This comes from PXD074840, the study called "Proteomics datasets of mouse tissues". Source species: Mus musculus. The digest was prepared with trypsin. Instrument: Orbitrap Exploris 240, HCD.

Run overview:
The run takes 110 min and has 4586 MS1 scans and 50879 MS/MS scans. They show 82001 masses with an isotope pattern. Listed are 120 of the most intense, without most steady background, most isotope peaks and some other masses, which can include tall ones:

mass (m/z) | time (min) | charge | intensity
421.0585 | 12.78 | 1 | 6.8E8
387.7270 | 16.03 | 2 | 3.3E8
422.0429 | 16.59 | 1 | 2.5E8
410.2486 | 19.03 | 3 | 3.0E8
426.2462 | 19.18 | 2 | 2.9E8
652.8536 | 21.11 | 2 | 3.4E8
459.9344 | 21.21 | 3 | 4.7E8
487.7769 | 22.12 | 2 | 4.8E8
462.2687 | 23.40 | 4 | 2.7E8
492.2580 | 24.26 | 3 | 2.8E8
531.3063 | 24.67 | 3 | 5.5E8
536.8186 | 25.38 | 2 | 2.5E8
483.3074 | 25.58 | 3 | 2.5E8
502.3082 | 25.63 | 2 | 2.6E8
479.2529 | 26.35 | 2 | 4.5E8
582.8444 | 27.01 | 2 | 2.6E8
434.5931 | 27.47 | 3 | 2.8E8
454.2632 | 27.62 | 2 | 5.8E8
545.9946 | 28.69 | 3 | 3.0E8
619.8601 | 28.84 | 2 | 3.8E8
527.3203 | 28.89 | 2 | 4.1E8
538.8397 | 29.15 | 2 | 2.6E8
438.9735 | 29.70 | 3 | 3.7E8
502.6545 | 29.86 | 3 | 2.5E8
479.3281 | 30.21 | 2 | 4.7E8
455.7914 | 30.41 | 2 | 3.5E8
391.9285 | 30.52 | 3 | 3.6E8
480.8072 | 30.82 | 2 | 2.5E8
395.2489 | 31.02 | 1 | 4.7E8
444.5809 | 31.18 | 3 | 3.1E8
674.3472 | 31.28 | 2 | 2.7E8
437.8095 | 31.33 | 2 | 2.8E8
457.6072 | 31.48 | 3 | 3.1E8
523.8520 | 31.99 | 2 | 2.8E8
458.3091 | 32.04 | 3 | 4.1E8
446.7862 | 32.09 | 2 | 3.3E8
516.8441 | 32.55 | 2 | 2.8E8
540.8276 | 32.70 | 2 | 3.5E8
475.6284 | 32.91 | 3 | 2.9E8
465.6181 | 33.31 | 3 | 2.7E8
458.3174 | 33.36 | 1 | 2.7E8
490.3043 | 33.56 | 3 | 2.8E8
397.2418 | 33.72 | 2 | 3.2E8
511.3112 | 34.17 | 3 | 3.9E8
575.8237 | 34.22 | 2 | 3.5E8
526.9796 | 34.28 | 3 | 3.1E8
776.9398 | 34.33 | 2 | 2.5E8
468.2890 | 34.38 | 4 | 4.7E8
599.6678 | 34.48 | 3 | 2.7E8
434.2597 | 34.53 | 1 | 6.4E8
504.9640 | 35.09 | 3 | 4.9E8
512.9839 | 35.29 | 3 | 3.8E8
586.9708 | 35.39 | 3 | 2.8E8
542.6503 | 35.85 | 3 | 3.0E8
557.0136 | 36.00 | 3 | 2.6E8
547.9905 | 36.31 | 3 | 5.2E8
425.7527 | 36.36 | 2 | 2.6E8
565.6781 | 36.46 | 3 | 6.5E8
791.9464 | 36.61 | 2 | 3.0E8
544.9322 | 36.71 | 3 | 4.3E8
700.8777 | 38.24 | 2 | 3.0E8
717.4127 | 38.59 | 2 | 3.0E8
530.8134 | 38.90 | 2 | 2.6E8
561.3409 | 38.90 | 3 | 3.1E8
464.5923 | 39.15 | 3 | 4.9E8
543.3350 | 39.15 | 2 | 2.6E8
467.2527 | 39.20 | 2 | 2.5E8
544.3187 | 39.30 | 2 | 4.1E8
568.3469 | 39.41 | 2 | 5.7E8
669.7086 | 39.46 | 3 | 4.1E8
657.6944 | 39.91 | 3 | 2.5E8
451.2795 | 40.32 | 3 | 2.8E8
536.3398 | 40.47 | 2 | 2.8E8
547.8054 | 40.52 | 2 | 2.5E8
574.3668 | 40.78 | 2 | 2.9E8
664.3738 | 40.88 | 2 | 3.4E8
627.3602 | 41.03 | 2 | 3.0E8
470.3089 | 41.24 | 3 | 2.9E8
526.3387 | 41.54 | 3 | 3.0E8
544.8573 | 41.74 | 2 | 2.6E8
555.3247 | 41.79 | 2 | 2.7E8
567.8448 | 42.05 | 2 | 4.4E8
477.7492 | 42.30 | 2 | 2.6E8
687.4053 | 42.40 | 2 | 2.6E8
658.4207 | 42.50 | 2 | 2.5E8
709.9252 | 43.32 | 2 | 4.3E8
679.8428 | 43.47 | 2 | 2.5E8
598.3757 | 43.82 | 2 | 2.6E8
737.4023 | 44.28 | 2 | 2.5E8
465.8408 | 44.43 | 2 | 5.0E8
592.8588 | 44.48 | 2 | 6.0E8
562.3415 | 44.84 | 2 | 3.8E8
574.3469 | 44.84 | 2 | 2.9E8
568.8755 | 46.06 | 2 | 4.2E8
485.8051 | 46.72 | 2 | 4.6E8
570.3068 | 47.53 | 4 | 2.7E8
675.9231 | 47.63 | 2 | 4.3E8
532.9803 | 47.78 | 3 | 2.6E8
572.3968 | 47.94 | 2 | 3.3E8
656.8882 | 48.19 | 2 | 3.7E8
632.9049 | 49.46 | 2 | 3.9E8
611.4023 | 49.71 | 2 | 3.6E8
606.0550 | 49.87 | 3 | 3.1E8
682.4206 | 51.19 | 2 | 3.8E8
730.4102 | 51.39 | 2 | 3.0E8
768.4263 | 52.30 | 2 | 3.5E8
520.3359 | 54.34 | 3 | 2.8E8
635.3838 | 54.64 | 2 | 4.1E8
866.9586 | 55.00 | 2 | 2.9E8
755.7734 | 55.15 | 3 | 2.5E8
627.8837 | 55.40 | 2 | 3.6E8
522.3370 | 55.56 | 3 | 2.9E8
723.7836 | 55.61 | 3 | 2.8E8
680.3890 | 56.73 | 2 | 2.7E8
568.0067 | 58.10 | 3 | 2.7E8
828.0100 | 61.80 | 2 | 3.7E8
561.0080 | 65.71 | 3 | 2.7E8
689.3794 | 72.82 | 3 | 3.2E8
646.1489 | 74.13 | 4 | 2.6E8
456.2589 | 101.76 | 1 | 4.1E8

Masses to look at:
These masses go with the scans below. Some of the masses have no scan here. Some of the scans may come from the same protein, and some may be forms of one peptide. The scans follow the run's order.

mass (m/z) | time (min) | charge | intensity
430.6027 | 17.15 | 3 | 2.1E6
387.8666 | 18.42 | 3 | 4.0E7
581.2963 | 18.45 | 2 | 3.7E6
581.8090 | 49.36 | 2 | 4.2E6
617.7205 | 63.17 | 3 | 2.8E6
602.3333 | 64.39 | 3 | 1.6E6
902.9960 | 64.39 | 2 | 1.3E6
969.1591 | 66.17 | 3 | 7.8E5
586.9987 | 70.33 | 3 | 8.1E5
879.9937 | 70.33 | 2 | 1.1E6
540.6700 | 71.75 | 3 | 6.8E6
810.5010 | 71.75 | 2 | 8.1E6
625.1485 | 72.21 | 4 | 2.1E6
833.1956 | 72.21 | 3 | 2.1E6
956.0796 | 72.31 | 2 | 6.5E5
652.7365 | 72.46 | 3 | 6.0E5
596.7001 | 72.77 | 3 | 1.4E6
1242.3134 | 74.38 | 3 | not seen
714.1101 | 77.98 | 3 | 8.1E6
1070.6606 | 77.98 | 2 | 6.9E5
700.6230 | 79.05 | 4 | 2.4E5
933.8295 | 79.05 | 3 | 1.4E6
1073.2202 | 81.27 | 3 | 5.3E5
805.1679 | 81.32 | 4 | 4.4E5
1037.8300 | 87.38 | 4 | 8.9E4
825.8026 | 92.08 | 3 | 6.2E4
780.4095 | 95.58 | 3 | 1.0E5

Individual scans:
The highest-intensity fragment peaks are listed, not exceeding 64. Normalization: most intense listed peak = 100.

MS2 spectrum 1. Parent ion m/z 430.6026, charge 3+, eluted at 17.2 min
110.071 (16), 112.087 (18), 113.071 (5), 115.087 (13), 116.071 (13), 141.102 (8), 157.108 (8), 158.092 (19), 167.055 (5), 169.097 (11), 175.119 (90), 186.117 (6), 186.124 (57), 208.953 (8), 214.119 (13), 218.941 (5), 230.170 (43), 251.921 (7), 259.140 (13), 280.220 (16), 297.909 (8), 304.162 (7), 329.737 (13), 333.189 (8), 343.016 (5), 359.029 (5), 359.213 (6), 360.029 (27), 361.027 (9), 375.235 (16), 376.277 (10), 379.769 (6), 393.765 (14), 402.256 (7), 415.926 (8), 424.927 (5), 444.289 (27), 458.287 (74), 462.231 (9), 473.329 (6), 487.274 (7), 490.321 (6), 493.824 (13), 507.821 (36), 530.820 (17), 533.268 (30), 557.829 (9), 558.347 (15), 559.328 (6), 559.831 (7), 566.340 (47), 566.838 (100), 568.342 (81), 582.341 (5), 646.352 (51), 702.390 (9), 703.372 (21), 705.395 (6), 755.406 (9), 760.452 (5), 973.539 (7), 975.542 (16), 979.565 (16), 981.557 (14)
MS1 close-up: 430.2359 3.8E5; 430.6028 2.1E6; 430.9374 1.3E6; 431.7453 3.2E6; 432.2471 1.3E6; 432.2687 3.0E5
Fragment annotation:
mz,ion
112.087,imm(R-17)
157.108,y1-18
158.092,y1-17
175.119,y1
230.170,whole tag
259.140,y2-17
329.737,b2^2
375.235,y3
393.765,b3^2
424.927,p-17^3
458.287,b4^2
507.821,b5^2
558.347,b6^2
703.372,y6
Sequence: [TMT6plex]-K[TMT6plex]AQEVTR (prob. 0.99)
Source protein: Thyroid hormone-inducible hepatic protein (Thrsp, Q62264)

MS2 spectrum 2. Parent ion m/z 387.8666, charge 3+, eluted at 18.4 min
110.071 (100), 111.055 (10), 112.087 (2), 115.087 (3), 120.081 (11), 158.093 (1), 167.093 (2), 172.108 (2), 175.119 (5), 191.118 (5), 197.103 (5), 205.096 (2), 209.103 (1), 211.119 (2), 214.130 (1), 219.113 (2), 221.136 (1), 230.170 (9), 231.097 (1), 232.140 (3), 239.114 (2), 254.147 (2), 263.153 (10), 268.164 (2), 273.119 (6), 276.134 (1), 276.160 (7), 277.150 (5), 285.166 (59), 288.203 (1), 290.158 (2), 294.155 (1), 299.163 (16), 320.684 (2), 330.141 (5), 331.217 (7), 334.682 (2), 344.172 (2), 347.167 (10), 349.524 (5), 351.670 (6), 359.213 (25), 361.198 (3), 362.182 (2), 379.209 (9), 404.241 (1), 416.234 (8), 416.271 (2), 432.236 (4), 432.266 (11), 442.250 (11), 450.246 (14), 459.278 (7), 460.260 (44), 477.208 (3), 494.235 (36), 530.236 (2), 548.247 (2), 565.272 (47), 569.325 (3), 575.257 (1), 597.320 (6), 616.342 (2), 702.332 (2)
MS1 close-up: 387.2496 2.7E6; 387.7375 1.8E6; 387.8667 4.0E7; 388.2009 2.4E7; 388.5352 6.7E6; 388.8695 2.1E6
Fragment annotation:
mz,ion
110.071,imm(H)
112.087,imm(R-17)
120.081,imm(F)
191.118,AF-28 internal
205.096,FG internal
209.103,HA internal
211.119,TH-28 internal
214.130,GR internal
219.113,AF internal
230.170,whole tag
239.114,TH internal
273.119,y2-17
276.134,AFG internal
290.158,b3-18^2
299.163,b3^2
330.141,y3-17
331.217,a1
334.682,b4^2
347.167,y3
351.670,y6^2
359.213,b1
361.198,FGR internal
432.236,AFGR internal
432.266,a2
442.250,b2-18
460.260,b2
477.208,y4-17
494.235,y4
548.247,y5-17
565.272,y5
569.325,a3
597.320,b3
702.332,y6
Sequence: [TMT6plex]-ETHAFGRD (prob. 0.99)
Source protein: Ester hydrolase C11orf54 homolog (Q91V76)

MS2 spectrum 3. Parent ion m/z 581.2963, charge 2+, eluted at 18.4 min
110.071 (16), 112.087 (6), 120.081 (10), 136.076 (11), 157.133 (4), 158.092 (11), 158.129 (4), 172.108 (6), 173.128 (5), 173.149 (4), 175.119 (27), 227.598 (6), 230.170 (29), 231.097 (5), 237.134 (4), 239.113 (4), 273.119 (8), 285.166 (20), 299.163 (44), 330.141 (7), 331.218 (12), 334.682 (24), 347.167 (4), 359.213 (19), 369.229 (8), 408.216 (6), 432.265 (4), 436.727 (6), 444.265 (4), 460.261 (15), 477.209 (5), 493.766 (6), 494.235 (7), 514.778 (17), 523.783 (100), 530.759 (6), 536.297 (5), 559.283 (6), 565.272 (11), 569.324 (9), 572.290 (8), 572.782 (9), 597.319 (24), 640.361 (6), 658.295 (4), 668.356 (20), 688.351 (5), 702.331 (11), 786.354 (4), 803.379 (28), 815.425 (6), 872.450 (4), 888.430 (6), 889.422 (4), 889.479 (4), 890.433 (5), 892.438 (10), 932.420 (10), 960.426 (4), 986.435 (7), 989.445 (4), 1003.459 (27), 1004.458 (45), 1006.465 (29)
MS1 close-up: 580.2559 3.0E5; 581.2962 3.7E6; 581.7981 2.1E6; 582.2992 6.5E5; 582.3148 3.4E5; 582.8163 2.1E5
The same neutral mass as scan 2, in a different charge state and at about the same time. Shared peaks include that scan's b1, b2, b3, b4^2, y3, y4, y5 and y6.
Fragment annotation:
mz,ion
110.071,imm(H)
112.087,imm(R-17)
120.081,imm(F)
230.170,whole tag
273.119,y2-17
330.141,y3-17
331.218,a1
334.682,b4^2
347.167,y3
359.213,b1
408.216,b5^2
432.265,a2
436.727,b6^2
460.261,b2
477.209,y4-17
494.235,y4
514.778,b7^2
565.272,y5
569.324,a3
572.290,p-18^2
572.782,p-17^2
597.319,b3
640.361,a4
668.356,b4
702.331,y6
786.354,y7-17
803.379,y7
815.425,b5
872.450,b6
Sequence: [TMT6plex]-ETHAFGRD (prob. 0.99)
Source protein: Ester hydrolase C11orf54 homolog (Q91V76)

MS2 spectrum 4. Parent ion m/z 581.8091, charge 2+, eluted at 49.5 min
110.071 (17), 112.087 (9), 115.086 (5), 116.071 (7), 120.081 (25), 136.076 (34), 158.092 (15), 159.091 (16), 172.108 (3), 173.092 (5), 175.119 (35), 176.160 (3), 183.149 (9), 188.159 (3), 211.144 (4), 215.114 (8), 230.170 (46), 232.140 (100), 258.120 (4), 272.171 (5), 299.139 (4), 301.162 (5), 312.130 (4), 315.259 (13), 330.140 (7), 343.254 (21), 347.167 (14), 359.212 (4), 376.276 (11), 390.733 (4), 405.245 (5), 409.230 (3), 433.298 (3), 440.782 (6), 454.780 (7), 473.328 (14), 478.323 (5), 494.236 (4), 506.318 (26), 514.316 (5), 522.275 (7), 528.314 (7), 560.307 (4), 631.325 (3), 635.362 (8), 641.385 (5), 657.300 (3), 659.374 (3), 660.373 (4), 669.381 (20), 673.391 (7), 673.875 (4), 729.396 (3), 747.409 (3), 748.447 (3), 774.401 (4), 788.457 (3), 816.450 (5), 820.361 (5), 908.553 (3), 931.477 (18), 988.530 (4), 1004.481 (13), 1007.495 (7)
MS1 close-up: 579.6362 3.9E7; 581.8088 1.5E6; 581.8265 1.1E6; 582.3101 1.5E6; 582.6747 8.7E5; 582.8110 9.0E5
Fragment annotation:
mz,ion
112.087,imm(R-17)
120.081,imm(F)
136.076,imm(Y)
158.092,y1-17
175.119,y1
215.114,y2-17
230.170,whole tag
232.140,y2
315.259,a1
330.140,y3-17
343.254,b1
347.167,y3
478.323,a2
494.236,y4
506.318,b2
641.385,a3
657.300,y5
669.381,b3
788.457,a4
816.450,b4
820.361,y6
931.477,b5
Sequence: [TMT6plex]-LYYFN[Deamidated]GR (prob. 0.99)
Source protein: Glutathione S-transferase A4 (Gsta4, P24472)

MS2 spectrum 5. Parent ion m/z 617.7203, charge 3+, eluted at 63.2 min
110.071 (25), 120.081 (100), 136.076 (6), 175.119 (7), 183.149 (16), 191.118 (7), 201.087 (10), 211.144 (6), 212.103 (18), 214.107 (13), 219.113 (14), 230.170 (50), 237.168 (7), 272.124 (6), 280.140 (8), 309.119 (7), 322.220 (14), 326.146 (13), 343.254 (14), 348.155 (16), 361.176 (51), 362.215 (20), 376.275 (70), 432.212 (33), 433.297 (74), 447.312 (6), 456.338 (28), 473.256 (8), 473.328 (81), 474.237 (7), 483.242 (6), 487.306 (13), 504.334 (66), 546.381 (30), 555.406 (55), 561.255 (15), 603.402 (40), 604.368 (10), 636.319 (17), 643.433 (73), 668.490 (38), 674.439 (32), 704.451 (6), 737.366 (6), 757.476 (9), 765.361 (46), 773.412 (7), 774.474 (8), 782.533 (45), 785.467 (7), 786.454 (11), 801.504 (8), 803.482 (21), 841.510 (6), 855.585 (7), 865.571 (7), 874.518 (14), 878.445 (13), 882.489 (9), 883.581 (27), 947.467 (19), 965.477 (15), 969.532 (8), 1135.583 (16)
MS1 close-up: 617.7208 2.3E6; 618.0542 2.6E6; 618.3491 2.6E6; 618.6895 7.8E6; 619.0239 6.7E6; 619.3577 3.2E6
Fragment annotation:
mz,ion
230.170,whole tag
322.220,y4^2
326.146,PNN internal
343.254,b1
376.275,y1
433.297,y2
456.338,b2
546.381,y3
555.406,b3
643.433,y4
668.490,b4
757.476,y5
782.533,b5
855.585,a6
865.571,b6-18
883.581,b6
Sequence: [TMT6plex]-ILVLNTPNNPLGK[TMT6plex] (prob. 0.99)
Source protein: Kynurenine--oxoglutarate transaminase 1 (Kyat1, Q8BTY1)
Likely interfering peptide: [TMT6plex]-DAGYEISLGLMPK[TMT6plex]/3 at m/z 618.01, with b3 473.256, y2 473.328, y3 604.368, b4 636.319, b5 765.361, y5 774.474, b6 878.445, b7 965.477, b9 1135.583

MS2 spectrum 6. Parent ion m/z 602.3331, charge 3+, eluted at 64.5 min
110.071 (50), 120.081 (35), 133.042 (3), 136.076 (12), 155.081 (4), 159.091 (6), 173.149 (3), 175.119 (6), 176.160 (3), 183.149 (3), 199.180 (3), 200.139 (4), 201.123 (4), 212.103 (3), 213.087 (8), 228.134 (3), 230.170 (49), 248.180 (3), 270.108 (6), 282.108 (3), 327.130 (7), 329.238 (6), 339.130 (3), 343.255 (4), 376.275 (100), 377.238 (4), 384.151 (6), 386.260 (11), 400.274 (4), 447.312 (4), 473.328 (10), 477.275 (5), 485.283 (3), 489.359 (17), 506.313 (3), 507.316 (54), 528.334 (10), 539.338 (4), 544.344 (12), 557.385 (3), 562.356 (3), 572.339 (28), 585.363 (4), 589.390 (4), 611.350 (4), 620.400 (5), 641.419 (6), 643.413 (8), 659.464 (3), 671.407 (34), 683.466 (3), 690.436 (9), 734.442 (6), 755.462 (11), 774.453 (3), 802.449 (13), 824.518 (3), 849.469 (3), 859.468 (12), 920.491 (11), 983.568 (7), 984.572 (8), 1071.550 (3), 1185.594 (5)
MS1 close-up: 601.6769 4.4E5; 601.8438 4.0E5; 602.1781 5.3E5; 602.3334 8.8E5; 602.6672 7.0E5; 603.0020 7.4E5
Fragment annotation:
mz,ion
155.081,GP internal
159.091,imm(W)
200.139,NI-28 internal
213.087,PD internal
228.134,NI internal
230.170,whole tag
270.108,GPD internal
327.130,PDN internal
329.238,b1
376.275,y1
384.151,GPDN internal
386.260,b2
507.316,y2
544.344,a3
572.339,b3
620.400,y3
643.413,a4
671.407,b4
734.442,y4
774.453,a5
802.449,b5
849.469,y5
859.468,b6
1071.550,b8
1185.594,b9
Sequence: [TMT6plex]-VGWVMGPDNIMK[TMT6plex] (prob. 0.99)
Source protein: Kynurenine--oxoglutarate transaminase 1 (Kyat1, Q8BTY1)

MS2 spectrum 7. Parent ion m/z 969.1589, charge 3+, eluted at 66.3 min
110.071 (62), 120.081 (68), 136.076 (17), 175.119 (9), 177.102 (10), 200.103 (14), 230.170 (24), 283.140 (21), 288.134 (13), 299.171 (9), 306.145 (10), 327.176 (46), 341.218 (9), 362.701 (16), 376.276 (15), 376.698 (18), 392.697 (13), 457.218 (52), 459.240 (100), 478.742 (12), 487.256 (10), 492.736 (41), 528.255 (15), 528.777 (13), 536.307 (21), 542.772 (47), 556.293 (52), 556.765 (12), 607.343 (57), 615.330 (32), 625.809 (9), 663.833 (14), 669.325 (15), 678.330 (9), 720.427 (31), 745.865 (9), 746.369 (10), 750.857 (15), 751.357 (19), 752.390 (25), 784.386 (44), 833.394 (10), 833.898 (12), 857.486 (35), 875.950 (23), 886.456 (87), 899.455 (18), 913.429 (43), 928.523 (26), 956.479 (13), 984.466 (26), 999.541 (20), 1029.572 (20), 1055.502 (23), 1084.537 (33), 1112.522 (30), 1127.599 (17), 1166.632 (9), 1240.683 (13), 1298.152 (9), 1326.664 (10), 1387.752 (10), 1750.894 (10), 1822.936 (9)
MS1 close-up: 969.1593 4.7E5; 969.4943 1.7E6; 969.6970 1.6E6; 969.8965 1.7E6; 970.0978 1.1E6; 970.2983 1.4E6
Fragment annotation:
mz,ion
110.071,imm(H)
120.081,imm(F)
136.076,imm(Y)
175.119,y1
230.170,whole tag
283.140,GQP internal
376.698,b4^2
478.742,b6^2
542.772,b7^2
615.330,b3
625.809,b9-18^2
669.325,b10-18^2
678.330,b10^2
750.857,b11-18^2
751.357,b11-18^2 isotope
752.390,b4
833.394,b12^2
833.898,b12^2 isotope
886.456,y8
899.455,b5
956.479,b6
999.541,y9
1084.537,b7
1127.599,y10
1240.683,y11
1387.752,y12
Sequence: [TMT6plex]-EQQHFGQPSSYFLQLPQAMGLNR (prob. 0.99)
Source protein: Kynurenine--oxoglutarate transaminase 1 (Kyat1, Q8BTY1)

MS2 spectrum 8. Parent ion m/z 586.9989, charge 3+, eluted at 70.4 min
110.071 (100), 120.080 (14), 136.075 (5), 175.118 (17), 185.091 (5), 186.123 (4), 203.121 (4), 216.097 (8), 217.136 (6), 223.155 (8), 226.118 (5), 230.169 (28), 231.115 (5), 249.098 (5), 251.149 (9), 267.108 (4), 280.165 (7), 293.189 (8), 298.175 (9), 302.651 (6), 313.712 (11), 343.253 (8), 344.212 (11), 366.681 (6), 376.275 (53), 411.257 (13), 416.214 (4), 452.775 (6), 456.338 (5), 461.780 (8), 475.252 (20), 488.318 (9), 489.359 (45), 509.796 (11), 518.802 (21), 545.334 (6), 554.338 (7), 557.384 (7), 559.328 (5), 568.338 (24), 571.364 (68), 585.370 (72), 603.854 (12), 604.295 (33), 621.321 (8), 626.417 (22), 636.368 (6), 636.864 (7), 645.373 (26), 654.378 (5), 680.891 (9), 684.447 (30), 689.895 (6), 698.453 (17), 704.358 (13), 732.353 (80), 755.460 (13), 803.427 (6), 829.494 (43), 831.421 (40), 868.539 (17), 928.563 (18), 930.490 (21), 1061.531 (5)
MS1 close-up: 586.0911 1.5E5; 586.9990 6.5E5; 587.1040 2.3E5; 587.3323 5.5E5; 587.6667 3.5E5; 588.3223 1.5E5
Fragment annotation:
mz,ion
175.118,y1
230.169,whole tag
280.165,IPS-18 internal
293.189,y5^2
298.175,IPS internal
344.212,b1
411.257,IPSL internal
475.252,b2
488.318,y4
568.338,y5-17
585.370,y5
604.295,b3
698.453,y6
704.358,a4
732.353,b4
803.427,a5
829.494,y7
831.421,b5
928.563,y8
930.490,b6
1061.531,b7
Sequence: [TMT6plex]-NMEQVVMIPSLLR (prob. 0.99)
Source protein: Thyroid hormone-inducible hepatic protein (Thrsp, Q62264)
Likely interfering peptide: [TMT6plex]-LIDLHTNVATAVLEHIK[TMT6plex]/4 at m/z 587.10, with y1 376.275, b2 456.338, y2 489.359, b3 571.364, y3 626.417, b4 684.447, y4 755.460, y5 868.539

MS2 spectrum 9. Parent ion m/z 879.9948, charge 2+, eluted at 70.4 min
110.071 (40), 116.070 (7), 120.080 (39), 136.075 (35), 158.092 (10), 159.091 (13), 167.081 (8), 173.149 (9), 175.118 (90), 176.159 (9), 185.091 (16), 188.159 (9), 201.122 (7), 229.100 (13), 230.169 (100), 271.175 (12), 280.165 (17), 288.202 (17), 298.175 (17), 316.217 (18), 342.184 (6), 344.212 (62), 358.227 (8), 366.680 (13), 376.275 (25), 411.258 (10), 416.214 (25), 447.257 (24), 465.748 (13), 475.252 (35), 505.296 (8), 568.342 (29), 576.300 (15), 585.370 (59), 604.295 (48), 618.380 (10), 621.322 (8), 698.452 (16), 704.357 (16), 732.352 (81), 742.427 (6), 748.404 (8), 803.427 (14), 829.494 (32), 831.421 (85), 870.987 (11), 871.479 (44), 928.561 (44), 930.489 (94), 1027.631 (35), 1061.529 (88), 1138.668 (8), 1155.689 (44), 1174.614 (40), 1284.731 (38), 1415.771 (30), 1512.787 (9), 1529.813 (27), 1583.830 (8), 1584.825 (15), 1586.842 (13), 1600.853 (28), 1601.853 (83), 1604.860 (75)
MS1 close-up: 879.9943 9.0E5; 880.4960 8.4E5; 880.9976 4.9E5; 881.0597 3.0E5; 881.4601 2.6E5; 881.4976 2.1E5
Same neutral mass as scan 8, in a different charge state and at about the same time. The peaks in common include that scan's b5, b6, b7, y1, y5, y6, y7 and y8.
Fragment annotation:
mz,ion
158.092,y1-17
167.081,PS-18 internal
175.118,y1
185.091,PS internal
201.122,SL internal
230.169,whole tag
271.175,y2-17
280.165,IPS-18 internal
288.202,y2
298.175,IPS internal
316.217,a1
342.184,MIP internal
344.212,b1
411.258,IPSL internal
447.257,a2
475.252,b2
568.342,y5-17
576.300,a3
585.370,y5
604.295,b3
698.452,y6
704.357,a4
732.352,b4
803.427,a5
829.494,y7
831.421,b5
870.987,p-18^2
871.479,p-17^2
928.561,y8
930.489,b6
1027.631,y9
1061.529,b7
1138.668,y10-17
1155.689,y10
1174.614,b8
1284.731,y11
1415.771,y12
Sequence: [TMT6plex]-NMEQVVMIPSLLR (prob. 0.99)
Source protein: Thyroid hormone-inducible hepatic protein (Thrsp, Q62264)

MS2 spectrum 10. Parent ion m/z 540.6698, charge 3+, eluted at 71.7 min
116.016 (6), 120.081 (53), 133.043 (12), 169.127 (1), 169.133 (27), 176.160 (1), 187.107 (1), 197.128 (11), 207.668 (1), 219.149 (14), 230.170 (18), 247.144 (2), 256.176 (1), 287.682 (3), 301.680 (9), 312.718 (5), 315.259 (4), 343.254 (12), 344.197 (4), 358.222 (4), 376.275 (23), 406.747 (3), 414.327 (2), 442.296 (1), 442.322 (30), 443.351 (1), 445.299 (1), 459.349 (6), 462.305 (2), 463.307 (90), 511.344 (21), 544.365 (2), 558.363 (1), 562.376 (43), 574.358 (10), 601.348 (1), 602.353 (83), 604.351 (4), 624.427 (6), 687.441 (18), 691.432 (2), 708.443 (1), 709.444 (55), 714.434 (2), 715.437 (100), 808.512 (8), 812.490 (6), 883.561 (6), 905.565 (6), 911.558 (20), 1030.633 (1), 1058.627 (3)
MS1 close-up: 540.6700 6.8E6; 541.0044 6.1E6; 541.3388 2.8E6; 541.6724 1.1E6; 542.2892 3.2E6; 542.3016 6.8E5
Fragment annotation:
mz,ion
120.081,imm(F)
133.043,imm(C(cam))
169.133,PV-28 internal
187.107,VS internal
197.128,PV internal
219.149,VF-28 internal
230.170,whole tag
247.144,VF internal
315.259,a1
343.254,b1
344.197,PVF internal
376.275,y1
414.327,a2
442.322,b2
445.299,y2-18
463.307,y2
544.365,y3-18
562.376,y3
574.358,a3
602.353,b3
687.441,a4
691.432,y4-18
709.444,y4
715.437,b4
808.512,y5
812.490,b5
883.561,a6
905.565,y6
911.558,b6
1030.633,a7
1058.627,b7
Sequence: [TMT6plex]-LVC[Carbamidomethyl]LPVFVSK[TMT6plex] (prob. 0.99)
Source protein: Ester hydrolase C11orf54 homolog (Q91V76)

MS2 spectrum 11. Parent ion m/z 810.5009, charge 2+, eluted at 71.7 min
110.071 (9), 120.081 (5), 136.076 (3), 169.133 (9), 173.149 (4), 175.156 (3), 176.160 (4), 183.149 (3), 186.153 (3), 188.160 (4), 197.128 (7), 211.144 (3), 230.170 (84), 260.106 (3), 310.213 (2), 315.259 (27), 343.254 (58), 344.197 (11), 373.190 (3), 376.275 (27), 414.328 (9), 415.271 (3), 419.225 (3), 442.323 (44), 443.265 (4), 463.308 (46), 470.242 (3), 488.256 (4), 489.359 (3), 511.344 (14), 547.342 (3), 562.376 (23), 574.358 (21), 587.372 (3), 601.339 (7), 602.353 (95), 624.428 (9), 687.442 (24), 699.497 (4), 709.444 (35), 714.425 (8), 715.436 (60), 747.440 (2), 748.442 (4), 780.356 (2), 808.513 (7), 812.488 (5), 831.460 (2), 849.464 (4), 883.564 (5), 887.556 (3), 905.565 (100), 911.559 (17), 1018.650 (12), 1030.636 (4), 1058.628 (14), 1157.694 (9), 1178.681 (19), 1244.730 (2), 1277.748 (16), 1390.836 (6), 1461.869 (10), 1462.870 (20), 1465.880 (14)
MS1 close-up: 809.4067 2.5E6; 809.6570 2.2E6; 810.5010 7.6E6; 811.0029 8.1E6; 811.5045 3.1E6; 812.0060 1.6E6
The same neutral mass as scan 10, at another charge and at about the same time. Shared peaks include that scan's b6, b7, y1, y2, y3, y4, y5 and y6.
Fragment annotation:
mz,ion
120.081,imm(F)
169.133,PV-28 internal
183.149,LP-28 internal
197.128,PV internal
211.144,LP internal
230.170,whole tag
260.106,VC[Carbamidomethyl] internal
310.213,LPV internal
315.259,a1
343.254,b1
344.197,PVF internal
373.190,VC[Carbamidomethyl]L internal
376.275,y1
414.328,a2
442.323,b2
443.265,PVFV internal
463.308,y2
470.242,VC[Carbamidomethyl]LP internal
562.376,y3
574.358,a3
602.353,b3
687.442,a4
709.444,y4
715.436,b4
808.513,y5
812.488,b5
883.564,a6
887.556,y6-18
905.565,y6
911.559,b6
1018.650,y7
1030.636,a7
1058.628,b7
1157.694,b8
1178.681,y8
1244.730,b9
1277.748,y9
Sequence: [TMT6plex]-LVC[Carbamidomethyl]LPVFVSK[TMT6plex] (prob. 0.99)
Source protein: Ester hydrolase C11orf54 homolog (Q91V76)

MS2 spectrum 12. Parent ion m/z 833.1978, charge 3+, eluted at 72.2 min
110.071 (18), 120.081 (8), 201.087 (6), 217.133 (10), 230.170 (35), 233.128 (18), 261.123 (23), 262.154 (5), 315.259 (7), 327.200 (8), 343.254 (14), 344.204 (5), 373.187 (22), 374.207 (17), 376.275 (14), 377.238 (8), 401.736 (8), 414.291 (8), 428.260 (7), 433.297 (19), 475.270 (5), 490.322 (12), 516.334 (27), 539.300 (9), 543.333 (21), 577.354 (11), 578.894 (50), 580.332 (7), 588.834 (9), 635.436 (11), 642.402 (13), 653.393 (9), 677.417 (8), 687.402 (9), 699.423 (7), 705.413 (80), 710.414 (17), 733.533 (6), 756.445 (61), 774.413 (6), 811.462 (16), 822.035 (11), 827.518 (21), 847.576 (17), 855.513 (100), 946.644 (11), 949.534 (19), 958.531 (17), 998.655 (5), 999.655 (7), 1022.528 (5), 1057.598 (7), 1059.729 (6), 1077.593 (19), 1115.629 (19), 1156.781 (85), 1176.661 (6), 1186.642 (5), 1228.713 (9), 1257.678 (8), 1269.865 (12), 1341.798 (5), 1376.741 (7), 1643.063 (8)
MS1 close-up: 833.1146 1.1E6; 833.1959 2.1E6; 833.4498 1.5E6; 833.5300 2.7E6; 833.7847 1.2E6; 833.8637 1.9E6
Fragment annotation:
mz,ion
201.087,AE internal
230.170,whole tag
233.128,PY-28 internal
261.123,PY internal
315.259,a1
327.200,LVN internal
343.254,b1
374.207,PYL internal
376.275,y1
414.291,b2
543.333,b3
578.894,y6^2
635.436,y7^2
642.402,b4
699.423,b5
733.533,y2
756.445,b6
822.035,y10^2
827.518,p-17^3
847.576,y3
855.513,b7
946.644,y4
1059.729,y5
1115.629,b9
1156.781,y6
1228.713,b10
1269.865,y7
1341.798,b11
1643.063,y10
Sequence: [TMT6plex]-IAEVGGVPYLLPLVNK[TMT6plex]K[TMT6plex] (prob. 0.99)
Source protein: Ester hydrolase C11orf54 homolog (Q91V76)
Likely interfering peptide: [TMT6plex]-FLSQPFQVAEVFTGHM[Oxidation]GK[TMT6plex]/3 at m/z 833.12, with y2 433.297, b2 490.322, b3 577.354, y3 580.332, b4 705.413, y5 774.413, b6 949.534, y7 1022.528, b7 1077.593, b8 1176.661, b10 1376.741

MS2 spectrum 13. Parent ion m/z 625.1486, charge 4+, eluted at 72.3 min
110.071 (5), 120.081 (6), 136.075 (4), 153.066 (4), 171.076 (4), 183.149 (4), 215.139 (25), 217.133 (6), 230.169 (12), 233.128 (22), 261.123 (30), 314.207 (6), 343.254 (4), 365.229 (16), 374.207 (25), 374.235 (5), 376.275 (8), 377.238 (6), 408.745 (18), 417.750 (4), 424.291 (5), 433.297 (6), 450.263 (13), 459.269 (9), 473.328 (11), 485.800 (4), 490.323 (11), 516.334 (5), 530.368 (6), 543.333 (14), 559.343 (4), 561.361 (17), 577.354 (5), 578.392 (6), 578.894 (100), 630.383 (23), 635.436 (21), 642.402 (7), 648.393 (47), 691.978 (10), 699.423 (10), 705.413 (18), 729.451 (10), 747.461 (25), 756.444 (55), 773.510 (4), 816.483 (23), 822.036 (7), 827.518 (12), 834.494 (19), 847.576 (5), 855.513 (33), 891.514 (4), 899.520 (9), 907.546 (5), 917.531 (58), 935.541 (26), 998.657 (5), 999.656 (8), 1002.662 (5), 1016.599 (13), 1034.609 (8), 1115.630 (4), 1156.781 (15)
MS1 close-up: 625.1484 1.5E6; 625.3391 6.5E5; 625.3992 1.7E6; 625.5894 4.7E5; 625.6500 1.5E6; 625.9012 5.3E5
Same neutral mass as scan 12, in a different charge state and at about the same time. Recurring here: that scan's b7, b9, y1, y3, y6, y6^2, y7^2 and y10^2.
Fragment annotation:
mz,ion
136.075,imm(Y)
230.169,whole tag
343.254,b1
374.207,PYL internal
376.275,y1
424.291,y3^2
530.368,y5^2
543.333,b3
578.894,y6^2
635.436,y7^2
642.402,b4
691.978,y8^2
699.423,b5
756.444,b6
773.510,y9^2
822.036,y10^2
827.518,a7
847.576,y3
855.513,b7
1115.630,b9
1156.781,y6
Sequence: [TMT6plex]-IAEVGGVPYLLPLVNK[TMT6plex]K[TMT6plex] (prob. 0.99)
Source protein: Ester hydrolase C11orf54 homolog (Q91V76)

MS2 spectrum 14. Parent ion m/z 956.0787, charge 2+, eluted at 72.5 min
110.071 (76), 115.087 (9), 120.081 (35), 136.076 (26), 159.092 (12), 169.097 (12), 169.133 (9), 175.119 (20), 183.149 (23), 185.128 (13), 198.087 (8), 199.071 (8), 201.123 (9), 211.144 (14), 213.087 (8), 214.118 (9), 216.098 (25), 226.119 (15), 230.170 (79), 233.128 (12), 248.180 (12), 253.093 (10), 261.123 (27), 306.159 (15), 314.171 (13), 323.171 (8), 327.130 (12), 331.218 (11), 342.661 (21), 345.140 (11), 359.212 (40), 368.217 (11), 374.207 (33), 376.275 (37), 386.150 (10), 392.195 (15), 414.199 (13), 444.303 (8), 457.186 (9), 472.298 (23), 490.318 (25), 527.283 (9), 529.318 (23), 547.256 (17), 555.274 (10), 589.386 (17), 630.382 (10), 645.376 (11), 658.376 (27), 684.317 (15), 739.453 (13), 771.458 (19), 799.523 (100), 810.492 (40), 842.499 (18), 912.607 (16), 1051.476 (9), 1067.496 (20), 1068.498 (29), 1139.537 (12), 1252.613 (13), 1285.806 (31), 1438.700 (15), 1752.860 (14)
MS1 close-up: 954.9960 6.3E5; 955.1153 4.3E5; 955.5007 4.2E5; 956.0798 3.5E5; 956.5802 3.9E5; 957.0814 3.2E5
Fragment annotation:
mz,ion
136.076,imm(Y)
185.128,b2
214.118,VGG internal
230.170,whole tag
314.171,b3
374.207,PYL internal
376.275,y1
490.318,y2
527.283,b6
589.386,y3
799.523,y5
912.607,y6
1285.806,y9
Sequence: IAEVGGVPYLLPLVNK[TMT6plex] (prob. 0.99)
Source protein: Ester hydrolase C11orf54 homolog (Q91V76)

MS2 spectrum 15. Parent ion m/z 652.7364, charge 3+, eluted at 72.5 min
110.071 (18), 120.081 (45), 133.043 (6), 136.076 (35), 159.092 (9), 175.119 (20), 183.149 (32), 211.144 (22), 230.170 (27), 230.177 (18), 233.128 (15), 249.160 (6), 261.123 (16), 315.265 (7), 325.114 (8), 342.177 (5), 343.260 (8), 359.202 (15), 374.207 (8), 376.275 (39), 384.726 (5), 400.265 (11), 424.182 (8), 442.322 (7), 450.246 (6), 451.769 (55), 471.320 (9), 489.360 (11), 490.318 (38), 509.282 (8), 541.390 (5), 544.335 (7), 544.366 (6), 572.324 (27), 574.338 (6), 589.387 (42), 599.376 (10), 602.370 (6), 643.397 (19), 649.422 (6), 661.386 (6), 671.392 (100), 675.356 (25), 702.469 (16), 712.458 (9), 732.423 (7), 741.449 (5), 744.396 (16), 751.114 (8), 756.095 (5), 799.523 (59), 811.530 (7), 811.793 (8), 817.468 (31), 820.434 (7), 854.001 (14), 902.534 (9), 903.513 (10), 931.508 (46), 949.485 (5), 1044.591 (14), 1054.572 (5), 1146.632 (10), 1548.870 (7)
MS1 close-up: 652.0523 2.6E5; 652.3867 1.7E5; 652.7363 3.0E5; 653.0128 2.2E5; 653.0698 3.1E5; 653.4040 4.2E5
Relative to scan 14, the neutral mass is about 45.04 Da heavier. Shared peaks include scan 14's y1, y2, y3 and y5. Moved by the same mass: that scan's b6 to 572.324 (b4 here).
Fragment annotation:
mz,ion
136.076,imm(Y)
183.149,LP-28 internal
211.144,LP internal
230.170,whole tag
233.128,PY-28 internal
261.123,PY internal
374.207,PYL internal
376.275,y1
400.265,y5^2
490.318,y2
572.324,b4
589.387,y3
643.397,a5
671.392,b5
702.469,y4
741.449,y12-17^2
799.523,y5
903.513,a7
931.508,b7
1044.591,b8
Sequence: [TMT6plex]-EVGGVPYLLPLVNK[TMT6plex] (prob. 0.99)
Source protein: Ester hydrolase C11orf54 homolog (Q91V76)

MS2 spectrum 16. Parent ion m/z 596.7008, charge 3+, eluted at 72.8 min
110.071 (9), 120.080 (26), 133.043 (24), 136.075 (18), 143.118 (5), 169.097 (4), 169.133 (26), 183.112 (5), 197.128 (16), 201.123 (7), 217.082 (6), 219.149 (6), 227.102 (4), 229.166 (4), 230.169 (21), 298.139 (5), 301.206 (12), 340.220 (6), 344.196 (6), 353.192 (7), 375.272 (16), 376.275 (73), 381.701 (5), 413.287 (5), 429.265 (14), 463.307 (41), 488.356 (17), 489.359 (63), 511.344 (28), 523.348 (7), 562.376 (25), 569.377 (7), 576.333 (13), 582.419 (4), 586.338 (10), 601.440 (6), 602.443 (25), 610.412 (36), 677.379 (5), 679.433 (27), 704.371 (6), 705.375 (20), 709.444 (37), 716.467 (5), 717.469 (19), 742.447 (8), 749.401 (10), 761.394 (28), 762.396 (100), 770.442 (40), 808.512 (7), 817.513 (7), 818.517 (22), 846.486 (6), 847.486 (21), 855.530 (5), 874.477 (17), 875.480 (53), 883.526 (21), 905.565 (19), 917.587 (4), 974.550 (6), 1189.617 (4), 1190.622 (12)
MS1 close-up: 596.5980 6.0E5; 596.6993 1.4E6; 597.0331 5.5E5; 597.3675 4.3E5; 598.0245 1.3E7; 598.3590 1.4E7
Against scan 10, the neutral mass is about 168.09 Da heavier. The peaks in common include scan 10's y1, y2, y3, y4, y5 and y6. Shifted by that mass: scan 10's b1 to 511.344 (b3 here), b2 to 610.412 (b4 here), b3 to 770.442 (b5 here), b4 to 883.526 (b6 here).
Fragment annotation:
mz,ion
120.080,imm(F)
133.043,imm(C(cam))
230.169,whole tag
301.206,b1
344.196,PVF internal
376.275,y1
463.307,y2
511.344,b3
562.376,y3
582.419,a4
610.412,b4
709.444,y4
742.447,a5
770.442,b5
808.512,y5
855.530,a6
883.526,b6
905.565,y6
Sequence: [TMT6plex]-APLVC[Carbamidomethyl]LPVFVSK[TMT6plex] (prob. 0.99)
Source protein: Ester hydrolase C11orf54 homolog (Q91V76)

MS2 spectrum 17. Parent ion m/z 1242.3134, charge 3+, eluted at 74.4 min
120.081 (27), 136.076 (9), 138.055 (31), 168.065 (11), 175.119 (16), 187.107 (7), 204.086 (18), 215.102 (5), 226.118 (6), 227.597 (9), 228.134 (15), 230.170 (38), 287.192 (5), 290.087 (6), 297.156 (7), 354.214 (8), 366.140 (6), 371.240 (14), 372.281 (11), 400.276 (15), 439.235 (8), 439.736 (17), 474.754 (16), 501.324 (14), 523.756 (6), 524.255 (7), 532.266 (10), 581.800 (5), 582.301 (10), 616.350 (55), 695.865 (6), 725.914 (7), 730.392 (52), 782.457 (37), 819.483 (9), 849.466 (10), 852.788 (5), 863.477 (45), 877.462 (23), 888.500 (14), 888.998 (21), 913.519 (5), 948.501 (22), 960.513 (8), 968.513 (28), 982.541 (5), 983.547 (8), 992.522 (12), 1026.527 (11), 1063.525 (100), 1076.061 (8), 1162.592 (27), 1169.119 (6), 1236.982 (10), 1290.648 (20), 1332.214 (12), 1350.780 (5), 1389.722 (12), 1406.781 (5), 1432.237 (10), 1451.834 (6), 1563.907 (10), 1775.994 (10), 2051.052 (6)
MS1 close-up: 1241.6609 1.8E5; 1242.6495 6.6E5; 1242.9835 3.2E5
Fragment annotation:
mz,ion
120.081,imm(F)
175.119,y1
187.107,VS internal
215.102,DV internal
228.134,VQ internal
230.170,whole tag
287.192,b1
354.214,y3-17
371.240,y3
372.281,a2
400.276,b2
501.324,b3
616.350,b4
725.914,y10^2
730.392,b5
782.457,y11^2
849.466,a6
863.477,y7
877.462,b6
888.500,y13^2
888.998,y13^2 isotope
913.519,PDLTK[TMT6plex]E internal
948.501,b7
968.513,y14^2
992.522,y8
1063.525,b8
1162.592,b9
1290.648,b10
1389.722,b11
1563.907,y11
1775.994,y13
2051.052,y15
Sequence: [TMT6plex]-GLTDNFADVQVSVVDC[Carbamidomethyl]PDLTK[TMT6plex]EPFTFPVR (prob. 0.99)
Source protein: Ester hydrolase C11orf54 homolog (Q91V76)

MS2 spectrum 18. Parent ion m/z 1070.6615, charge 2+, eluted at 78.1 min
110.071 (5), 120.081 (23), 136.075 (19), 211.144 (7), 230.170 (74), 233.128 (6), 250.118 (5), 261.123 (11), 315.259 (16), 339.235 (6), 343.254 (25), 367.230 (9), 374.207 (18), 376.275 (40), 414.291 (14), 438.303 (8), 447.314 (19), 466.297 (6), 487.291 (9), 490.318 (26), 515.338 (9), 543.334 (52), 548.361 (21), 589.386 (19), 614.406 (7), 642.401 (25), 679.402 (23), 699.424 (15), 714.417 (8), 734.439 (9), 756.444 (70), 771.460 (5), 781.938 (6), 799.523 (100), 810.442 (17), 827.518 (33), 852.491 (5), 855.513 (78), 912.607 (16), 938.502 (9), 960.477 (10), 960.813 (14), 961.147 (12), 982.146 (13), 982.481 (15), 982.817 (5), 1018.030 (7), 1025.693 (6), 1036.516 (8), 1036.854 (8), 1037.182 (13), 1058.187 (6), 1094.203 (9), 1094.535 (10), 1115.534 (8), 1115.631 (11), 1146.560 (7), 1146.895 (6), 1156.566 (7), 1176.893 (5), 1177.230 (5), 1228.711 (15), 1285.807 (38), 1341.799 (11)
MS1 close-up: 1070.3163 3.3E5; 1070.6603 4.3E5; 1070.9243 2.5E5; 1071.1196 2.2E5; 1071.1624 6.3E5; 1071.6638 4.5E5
Against scan 14, the neutral mass is about 229.17 Da heavier. The peaks in common include that scan's y1, y2, y3, y5, y6 and y9. Shifted by that mass: scan 14's b2 to 414.291, b3 to 543.334, b6 to 756.444.
Fragment annotation:
mz,ion
136.075,imm(Y)
211.144,LP internal
230.170,whole tag
233.128,PY-28 internal
261.123,PY internal
315.259,a1
343.254,b1
374.207,PYL internal
376.275,y1
414.291,b2
487.291,PYLL internal
490.318,y2
515.338,a3
543.334,b3
589.386,y3
614.406,a4
642.401,b4
699.424,b5
756.444,b6
799.523,y5
827.518,a7
855.513,b7
912.607,y6
1025.693,y7
1115.631,b9
1228.711,b10
1285.807,y9
1341.799,b11
Sequence: [TMT6plex]-IAEVGGVPYLLPLVNK[TMT6plex] (prob. 0.99)
Source protein: Ester hydrolase C11orf54 homolog (Q91V76)

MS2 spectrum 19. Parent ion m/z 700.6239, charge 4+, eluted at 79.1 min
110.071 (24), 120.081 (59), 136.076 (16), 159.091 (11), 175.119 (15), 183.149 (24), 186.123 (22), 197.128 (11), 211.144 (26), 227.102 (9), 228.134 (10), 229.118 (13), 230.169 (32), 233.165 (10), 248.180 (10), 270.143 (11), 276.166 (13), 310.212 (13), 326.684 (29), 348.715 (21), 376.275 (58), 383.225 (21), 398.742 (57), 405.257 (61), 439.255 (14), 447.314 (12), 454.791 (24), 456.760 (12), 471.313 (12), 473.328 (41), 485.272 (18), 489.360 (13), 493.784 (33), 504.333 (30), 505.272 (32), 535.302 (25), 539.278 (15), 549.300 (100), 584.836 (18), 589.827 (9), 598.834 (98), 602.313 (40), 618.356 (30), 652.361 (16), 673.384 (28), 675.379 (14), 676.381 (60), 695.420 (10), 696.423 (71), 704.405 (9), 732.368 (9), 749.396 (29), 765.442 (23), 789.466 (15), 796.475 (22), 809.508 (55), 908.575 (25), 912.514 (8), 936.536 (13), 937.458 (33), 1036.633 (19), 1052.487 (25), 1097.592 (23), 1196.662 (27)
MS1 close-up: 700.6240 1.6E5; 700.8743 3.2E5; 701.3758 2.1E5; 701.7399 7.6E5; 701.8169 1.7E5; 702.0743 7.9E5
Fragment annotation:
mz,ion
110.071,imm(H)
120.081,imm(F)
175.119,y1
183.149,PL-28 internal
197.128,VP internal
211.144,PL internal
228.134,QV internal
229.118,VE internal
230.169,whole tag
270.143,b3^2
276.166,y2
310.212,VPL internal
326.684,b4^2
383.225,b5^2
439.255,PLVE internal
456.760,b6^2
485.272,b7^2
505.272,y4
539.278,b3
549.300,b8^2
589.827,b9-18^2
598.834,b9^2
618.356,y5
652.361,b4
732.368,y6-17
749.396,y6
765.442,b5
912.514,b6
937.458,y8
1052.487,y9
1097.592,b8
1196.662,b9
Sequence: [TMT6plex]-DGHLLFGQVPLVEIDGMMLTQTR (prob. 0.99)
Source protein: Glutathione S-transferase A4 (Gsta4, P24472)

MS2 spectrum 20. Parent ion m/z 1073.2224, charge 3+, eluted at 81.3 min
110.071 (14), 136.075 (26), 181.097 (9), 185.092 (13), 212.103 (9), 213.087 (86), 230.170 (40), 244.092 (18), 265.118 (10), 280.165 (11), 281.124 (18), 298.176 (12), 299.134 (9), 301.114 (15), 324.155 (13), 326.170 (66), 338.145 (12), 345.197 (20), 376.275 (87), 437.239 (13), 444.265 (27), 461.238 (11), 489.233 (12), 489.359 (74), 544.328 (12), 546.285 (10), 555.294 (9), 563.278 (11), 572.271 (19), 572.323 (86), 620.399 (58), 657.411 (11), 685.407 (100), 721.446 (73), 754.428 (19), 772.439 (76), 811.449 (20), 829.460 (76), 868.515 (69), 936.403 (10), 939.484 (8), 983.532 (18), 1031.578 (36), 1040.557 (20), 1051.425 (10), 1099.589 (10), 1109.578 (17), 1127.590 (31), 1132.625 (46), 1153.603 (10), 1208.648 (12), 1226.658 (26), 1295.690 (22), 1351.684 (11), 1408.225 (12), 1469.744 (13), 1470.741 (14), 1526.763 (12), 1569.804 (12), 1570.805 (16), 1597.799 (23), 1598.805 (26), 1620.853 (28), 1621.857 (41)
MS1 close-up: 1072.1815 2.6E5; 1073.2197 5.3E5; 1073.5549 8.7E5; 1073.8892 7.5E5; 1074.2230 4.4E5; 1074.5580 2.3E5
Fragment annotation:
mz,ion
136.075,imm(Y)
185.092,PD-28 internal
212.103,GPG internal
213.087,PD internal
230.170,whole tag
244.092,QD internal
265.118,YT internal
299.134,SGPG internal
301.114,QDG internal
326.170,PDL internal
345.197,b1
376.275,y1
444.265,b2
489.233,PDLY internal
489.359,y2
544.328,a3
555.294,b3-17
572.323,b3
620.399,y3
657.411,a4
685.407,b4
721.446,y4
754.428,b5-18
772.439,b5
811.449,b6-18
829.460,b6
868.515,y5
983.532,b8
1031.578,y6
1040.557,b9
1099.589,a10
1109.578,b10-18
1127.590,b10
1132.625,y7
1208.648,b11-18
1226.658,b11
1295.690,y8
1469.744,b13
1470.741,b13 isotope
1526.763,b14
1569.804,a15
1570.805,a15 isotope
1597.799,b15
1598.805,b15 isotope
1620.853,y11
1621.857,y11 isotope
Sequence: [TMT6plex]-DVQLSGPGGSVQDGAPDLYTYFTMLK[TMT6plex] (prob. 0.99)
Source protein: Thyroid hormone-inducible hepatic protein (Thrsp, Q62264)

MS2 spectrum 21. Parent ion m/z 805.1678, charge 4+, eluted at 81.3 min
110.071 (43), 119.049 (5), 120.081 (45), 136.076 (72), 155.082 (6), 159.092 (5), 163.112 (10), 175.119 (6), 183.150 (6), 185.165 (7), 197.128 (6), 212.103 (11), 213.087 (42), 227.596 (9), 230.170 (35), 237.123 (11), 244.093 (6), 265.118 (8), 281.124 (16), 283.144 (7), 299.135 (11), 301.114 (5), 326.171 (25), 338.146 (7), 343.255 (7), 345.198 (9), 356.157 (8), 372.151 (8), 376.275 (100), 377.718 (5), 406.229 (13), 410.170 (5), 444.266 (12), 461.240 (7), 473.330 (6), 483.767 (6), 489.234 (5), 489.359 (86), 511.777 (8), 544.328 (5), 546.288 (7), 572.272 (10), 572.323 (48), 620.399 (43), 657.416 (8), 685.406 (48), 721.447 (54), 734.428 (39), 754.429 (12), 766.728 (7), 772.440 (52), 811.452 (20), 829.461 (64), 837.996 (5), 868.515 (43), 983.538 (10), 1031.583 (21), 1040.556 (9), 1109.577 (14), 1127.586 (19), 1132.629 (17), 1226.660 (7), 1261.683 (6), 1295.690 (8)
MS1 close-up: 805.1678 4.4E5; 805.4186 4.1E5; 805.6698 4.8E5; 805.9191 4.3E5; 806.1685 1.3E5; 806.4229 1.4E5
Same neutral mass as scan 20, in a different charge state and at about the same time. Recurring here: scan 20's y1, y2, y3, y4, y5, y6, y7 and y8.
Fragment annotation:
mz,ion
120.081,imm(F)
136.076,imm(Y)
155.082,GP internal
212.103,GPG internal
213.087,PD internal
230.170,whole tag
237.123,YT-28 internal
244.093,QD internal
265.118,YT internal
299.135,SGPG internal
301.114,QDG internal
326.171,PDL internal
345.198,b1
372.151,QDGA internal
376.275,y1
444.266,b2
489.234,PDLY internal
489.359,y2
544.328,a3
572.323,b3
620.399,y3
657.416,a4
685.406,b4
721.447,y4
754.429,b5-18
772.440,b5
811.452,b6-18
829.461,b6
868.515,y5
983.538,b8
1031.583,y6
1040.556,b9
1109.577,b10-18
1127.586,b10
1132.629,y7
1226.660,b11
1295.690,y8
Sequence: [TMT6plex]-DVQLSGPGGSVQDGAPDLYTYFTMLK[TMT6plex] (prob. 0.99)
Source protein: Thyroid hormone-inducible hepatic protein (Thrsp, Q62264)

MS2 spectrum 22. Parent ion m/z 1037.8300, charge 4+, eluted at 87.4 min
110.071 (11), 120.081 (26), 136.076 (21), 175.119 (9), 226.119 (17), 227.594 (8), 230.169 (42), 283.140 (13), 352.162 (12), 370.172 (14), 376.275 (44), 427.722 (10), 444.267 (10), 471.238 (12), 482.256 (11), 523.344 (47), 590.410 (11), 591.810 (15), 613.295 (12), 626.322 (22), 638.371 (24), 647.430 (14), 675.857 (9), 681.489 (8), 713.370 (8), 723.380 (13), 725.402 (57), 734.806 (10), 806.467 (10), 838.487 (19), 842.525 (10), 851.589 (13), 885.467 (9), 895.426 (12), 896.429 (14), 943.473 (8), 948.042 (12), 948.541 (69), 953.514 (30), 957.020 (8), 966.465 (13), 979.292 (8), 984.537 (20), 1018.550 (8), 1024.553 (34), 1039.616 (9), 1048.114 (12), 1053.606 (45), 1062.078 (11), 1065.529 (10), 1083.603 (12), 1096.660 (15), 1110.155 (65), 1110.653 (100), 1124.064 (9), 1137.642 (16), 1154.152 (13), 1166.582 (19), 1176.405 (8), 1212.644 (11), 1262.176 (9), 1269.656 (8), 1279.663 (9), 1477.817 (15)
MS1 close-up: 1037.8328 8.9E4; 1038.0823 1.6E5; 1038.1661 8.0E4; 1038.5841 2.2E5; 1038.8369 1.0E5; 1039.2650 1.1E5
Fragment annotation:
mz,ion
110.071,imm(H)
120.081,imm(F)
136.076,imm(Y)
226.119,PQ internal
230.169,whole tag
283.140,PQG internal
370.172,PQGS internal
376.275,y1
427.722,b5^2
471.238,b6^2
482.256,b2
523.344,y2
591.810,b8^2
613.295,b3
626.322,b9-18^2
638.371,y3
675.857,b10-18^2
681.489,LK[TMT6plex]PL internal
713.370,b11^2
725.402,y4
838.487,y5
948.541,b13^2
953.514,y6
1024.553,y7
1053.606,b15^2
1110.155,b16^2
1110.653,b16^2 isotope
1137.642,y8
1269.656,b9
Sequence: [TMT6plex]-DHMIQSLQSVGLK[TMT6plex]PLIPQGSYFLIADISDFK[TMT6plex] (prob. 0.99)
Source protein: Kynurenine--oxoglutarate transaminase 1 (Kyat1, Q8BTY1)

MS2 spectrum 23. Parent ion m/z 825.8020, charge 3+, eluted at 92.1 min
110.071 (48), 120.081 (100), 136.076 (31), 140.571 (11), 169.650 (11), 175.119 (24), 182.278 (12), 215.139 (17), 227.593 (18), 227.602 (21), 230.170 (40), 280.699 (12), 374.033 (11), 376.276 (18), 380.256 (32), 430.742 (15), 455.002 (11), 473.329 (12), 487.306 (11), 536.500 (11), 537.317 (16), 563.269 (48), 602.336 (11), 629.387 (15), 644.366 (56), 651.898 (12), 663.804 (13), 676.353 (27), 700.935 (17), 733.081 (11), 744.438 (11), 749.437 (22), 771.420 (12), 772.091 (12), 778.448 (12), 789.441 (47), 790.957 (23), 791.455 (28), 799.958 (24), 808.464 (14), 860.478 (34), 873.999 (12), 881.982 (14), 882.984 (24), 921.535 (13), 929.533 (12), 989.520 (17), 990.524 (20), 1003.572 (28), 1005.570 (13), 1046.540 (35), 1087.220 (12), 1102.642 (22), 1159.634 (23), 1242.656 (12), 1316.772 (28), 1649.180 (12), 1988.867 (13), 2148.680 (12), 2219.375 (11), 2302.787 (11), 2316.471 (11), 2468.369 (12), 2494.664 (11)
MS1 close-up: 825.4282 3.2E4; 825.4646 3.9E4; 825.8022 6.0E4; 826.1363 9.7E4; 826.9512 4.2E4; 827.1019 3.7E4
Fragment annotation:
mz,ion
175.119,y1
230.170,whole tag
380.256,y4^2
563.269,b3
629.387,y3-17
676.353,b4
771.420,b5-18
789.441,b5
799.958,y12-17^2
808.464,y12^2
860.478,b6
989.520,b7
990.524,b7 isotope
1003.572,y6
1005.570,y16-18^2
1046.540,b8
1102.642,y7
1159.634,b9
1242.656,b10-18
1316.772,y9
Sequence: [TMT6plex]-MSDILAEGITIVEDINK[TMT6plex]R (prob. 0.99)
Source protein: Syntaxin-binding protein 2 (Stxbp2, Q64324)

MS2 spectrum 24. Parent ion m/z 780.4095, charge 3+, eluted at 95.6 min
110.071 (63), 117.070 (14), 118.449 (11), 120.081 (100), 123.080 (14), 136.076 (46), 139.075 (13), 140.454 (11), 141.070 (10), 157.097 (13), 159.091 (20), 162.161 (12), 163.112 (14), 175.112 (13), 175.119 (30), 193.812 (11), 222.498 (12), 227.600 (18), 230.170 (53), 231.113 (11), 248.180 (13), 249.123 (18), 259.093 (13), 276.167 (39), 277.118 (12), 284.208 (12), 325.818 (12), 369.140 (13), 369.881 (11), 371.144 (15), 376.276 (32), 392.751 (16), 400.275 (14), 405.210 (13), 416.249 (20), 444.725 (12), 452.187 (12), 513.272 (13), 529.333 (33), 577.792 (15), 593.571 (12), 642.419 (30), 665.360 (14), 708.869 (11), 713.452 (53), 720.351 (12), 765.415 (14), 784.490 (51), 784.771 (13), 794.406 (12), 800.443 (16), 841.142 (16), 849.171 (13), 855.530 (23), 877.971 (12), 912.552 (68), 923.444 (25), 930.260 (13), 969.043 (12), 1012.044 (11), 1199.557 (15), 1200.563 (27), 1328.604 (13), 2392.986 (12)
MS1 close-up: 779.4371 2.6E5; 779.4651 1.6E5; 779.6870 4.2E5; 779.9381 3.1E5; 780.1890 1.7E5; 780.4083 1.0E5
Fragment annotation:
mz,ion
120.081,imm(F)
157.097,GV internal
159.091,imm(W)
175.119,y1
230.170,whole tag
249.123,EF-28 internal
259.093,EE internal
276.167,y2
277.118,EF internal
405.210,y3
416.249,b1
529.333,b2
642.419,b3
665.360,y5
713.452,b4
784.490,b5
794.406,y6
855.530,b6
912.552,b7
923.444,y7
1199.557,y9
1328.604,y10
Sequence: [TMT6plex]-WLLAAAGVEFEEEFLETR (prob. 0.99)
Source protein: Glutathione S-transferase A4 (Gsta4, P24472)

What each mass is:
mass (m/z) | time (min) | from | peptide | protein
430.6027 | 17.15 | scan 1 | [TMT6plex]-K[TMT6plex]AQEVTR | Thrsp
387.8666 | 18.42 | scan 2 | [TMT6plex]-ETHAFGRD | Ester hydrolase C11orf54 homolog (Q91V76)
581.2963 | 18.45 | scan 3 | [TMT6plex]-ETHAFGRD | Ester hydrolase C11orf54 homolog (Q91V76)
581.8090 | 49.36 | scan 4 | [TMT6plex]-LYYFN[Deamidated]GR | Gsta4
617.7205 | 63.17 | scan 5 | [TMT6plex]-ILVLNTPNNPLGK[TMT6plex] | Kyat1
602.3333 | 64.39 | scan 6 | [TMT6plex]-VGWVMGPDNIMK[TMT6plex] | Kyat1
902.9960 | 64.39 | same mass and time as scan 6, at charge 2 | [TMT6plex]-VGWVMGPDNIMK[TMT6plex] | Kyat1
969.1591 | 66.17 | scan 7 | [TMT6plex]-EQQHFGQPSSYFLQLPQAMGLNR | Kyat1
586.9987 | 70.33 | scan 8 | [TMT6plex]-NMEQVVMIPSLLR | Thrsp
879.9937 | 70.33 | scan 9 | [TMT6plex]-NMEQVVMIPSLLR | Thrsp
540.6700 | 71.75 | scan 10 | [TMT6plex]-LVC[Carbamidomethyl]LPVFVSK[TMT6plex] | Ester hydrolase C11orf54 homolog (Q91V76)
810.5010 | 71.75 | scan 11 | [TMT6plex]-LVC[Carbamidomethyl]LPVFVSK[TMT6plex] | Ester hydrolase C11orf54 homolog (Q91V76)
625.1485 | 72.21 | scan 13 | [TMT6plex]-IAEVGGVPYLLPLVNK[TMT6plex]K[TMT6plex] | Ester hydrolase C11orf54 homolog (Q91V76)
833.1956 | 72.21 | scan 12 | [TMT6plex]-IAEVGGVPYLLPLVNK[TMT6plex]K[TMT6plex] | Ester hydrolase C11orf54 homolog (Q91V76)
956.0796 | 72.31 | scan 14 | IAEVGGVPYLLPLVNK[TMT6plex] | Ester hydrolase C11orf54 homolog (Q91V76)
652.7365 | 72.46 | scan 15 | [TMT6plex]-EVGGVPYLLPLVNK[TMT6plex] | Ester hydrolase C11orf54 homolog (Q91V76)
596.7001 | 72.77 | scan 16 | [TMT6plex]-APLVC[Carbamidomethyl]LPVFVSK[TMT6plex] | Ester hydrolase C11orf54 homolog (Q91V76)
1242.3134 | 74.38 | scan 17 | [TMT6plex]-GLTDNFADVQVSVVDC[Carbamidomethyl]PDLTK[TMT6plex]EPFTFPVR | Ester hydrolase C11orf54 homolog (Q91V76)
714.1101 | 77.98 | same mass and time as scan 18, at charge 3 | [TMT6plex]-IAEVGGVPYLLPLVNK[TMT6plex] | Ester hydrolase C11orf54 homolog (Q91V76)
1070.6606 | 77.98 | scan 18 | [TMT6plex]-IAEVGGVPYLLPLVNK[TMT6plex] | Ester hydrolase C11orf54 homolog (Q91V76)
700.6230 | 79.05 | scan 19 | [TMT6plex]-DGHLLFGQVPLVEIDGMMLTQTR | Gsta4
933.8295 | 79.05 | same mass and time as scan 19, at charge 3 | [TMT6plex]-DGHLLFGQVPLVEIDGMMLTQTR | Gsta4
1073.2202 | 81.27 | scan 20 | [TMT6plex]-DVQLSGPGGSVQDGAPDLYTYFTMLK[TMT6plex] | Thrsp
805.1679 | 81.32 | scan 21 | [TMT6plex]-DVQLSGPGGSVQDGAPDLYTYFTMLK[TMT6plex] | Thrsp
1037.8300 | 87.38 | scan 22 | [TMT6plex]-DHMIQSLQSVGLK[TMT6plex]PLIPQGSYFLIADISDFK[TMT6plex] | Kyat1
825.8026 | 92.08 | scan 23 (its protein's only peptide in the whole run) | [TMT6plex]-MSDILAEGITIVEDINK[TMT6plex]R | Stxbp2 (rests on one peptide)
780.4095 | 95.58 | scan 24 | [TMT6plex]-WLLAAAGVEFEEEFLETR | Gsta4

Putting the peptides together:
- Scans 1, 8, 9, 20 and 21: 3 peptides of Thyroid hormone-inducible hepatic protein (Thrsp, Q62264). These scans cover residues 26-64 and 134-140 of its 150 residues.
- Scans 2, 3, 10, 11, 12, 13, 14, 15, 16, 17 and 18: 7 peptides of Ester hydrolase C11orf54 homolog (Q91V76). These scans cover residues 23-51, 59-75, 245-256 and 308-315 of its 315 residues.
- Scans 4, 19 and 24: 3 peptides of Glutathione S-transferase A4 (Gsta4, P24472). These scans cover residues 7-13, 21-38 and 47-69 of its 222 residues.
- Scans 5, 6, 7 and 22: 4 peptides of Kynurenine--oxoglutarate transaminase 1 (Kyat1, Q8BTY1). These scans cover residues 177-189, 256-267 and 295-348 of its 424 residues.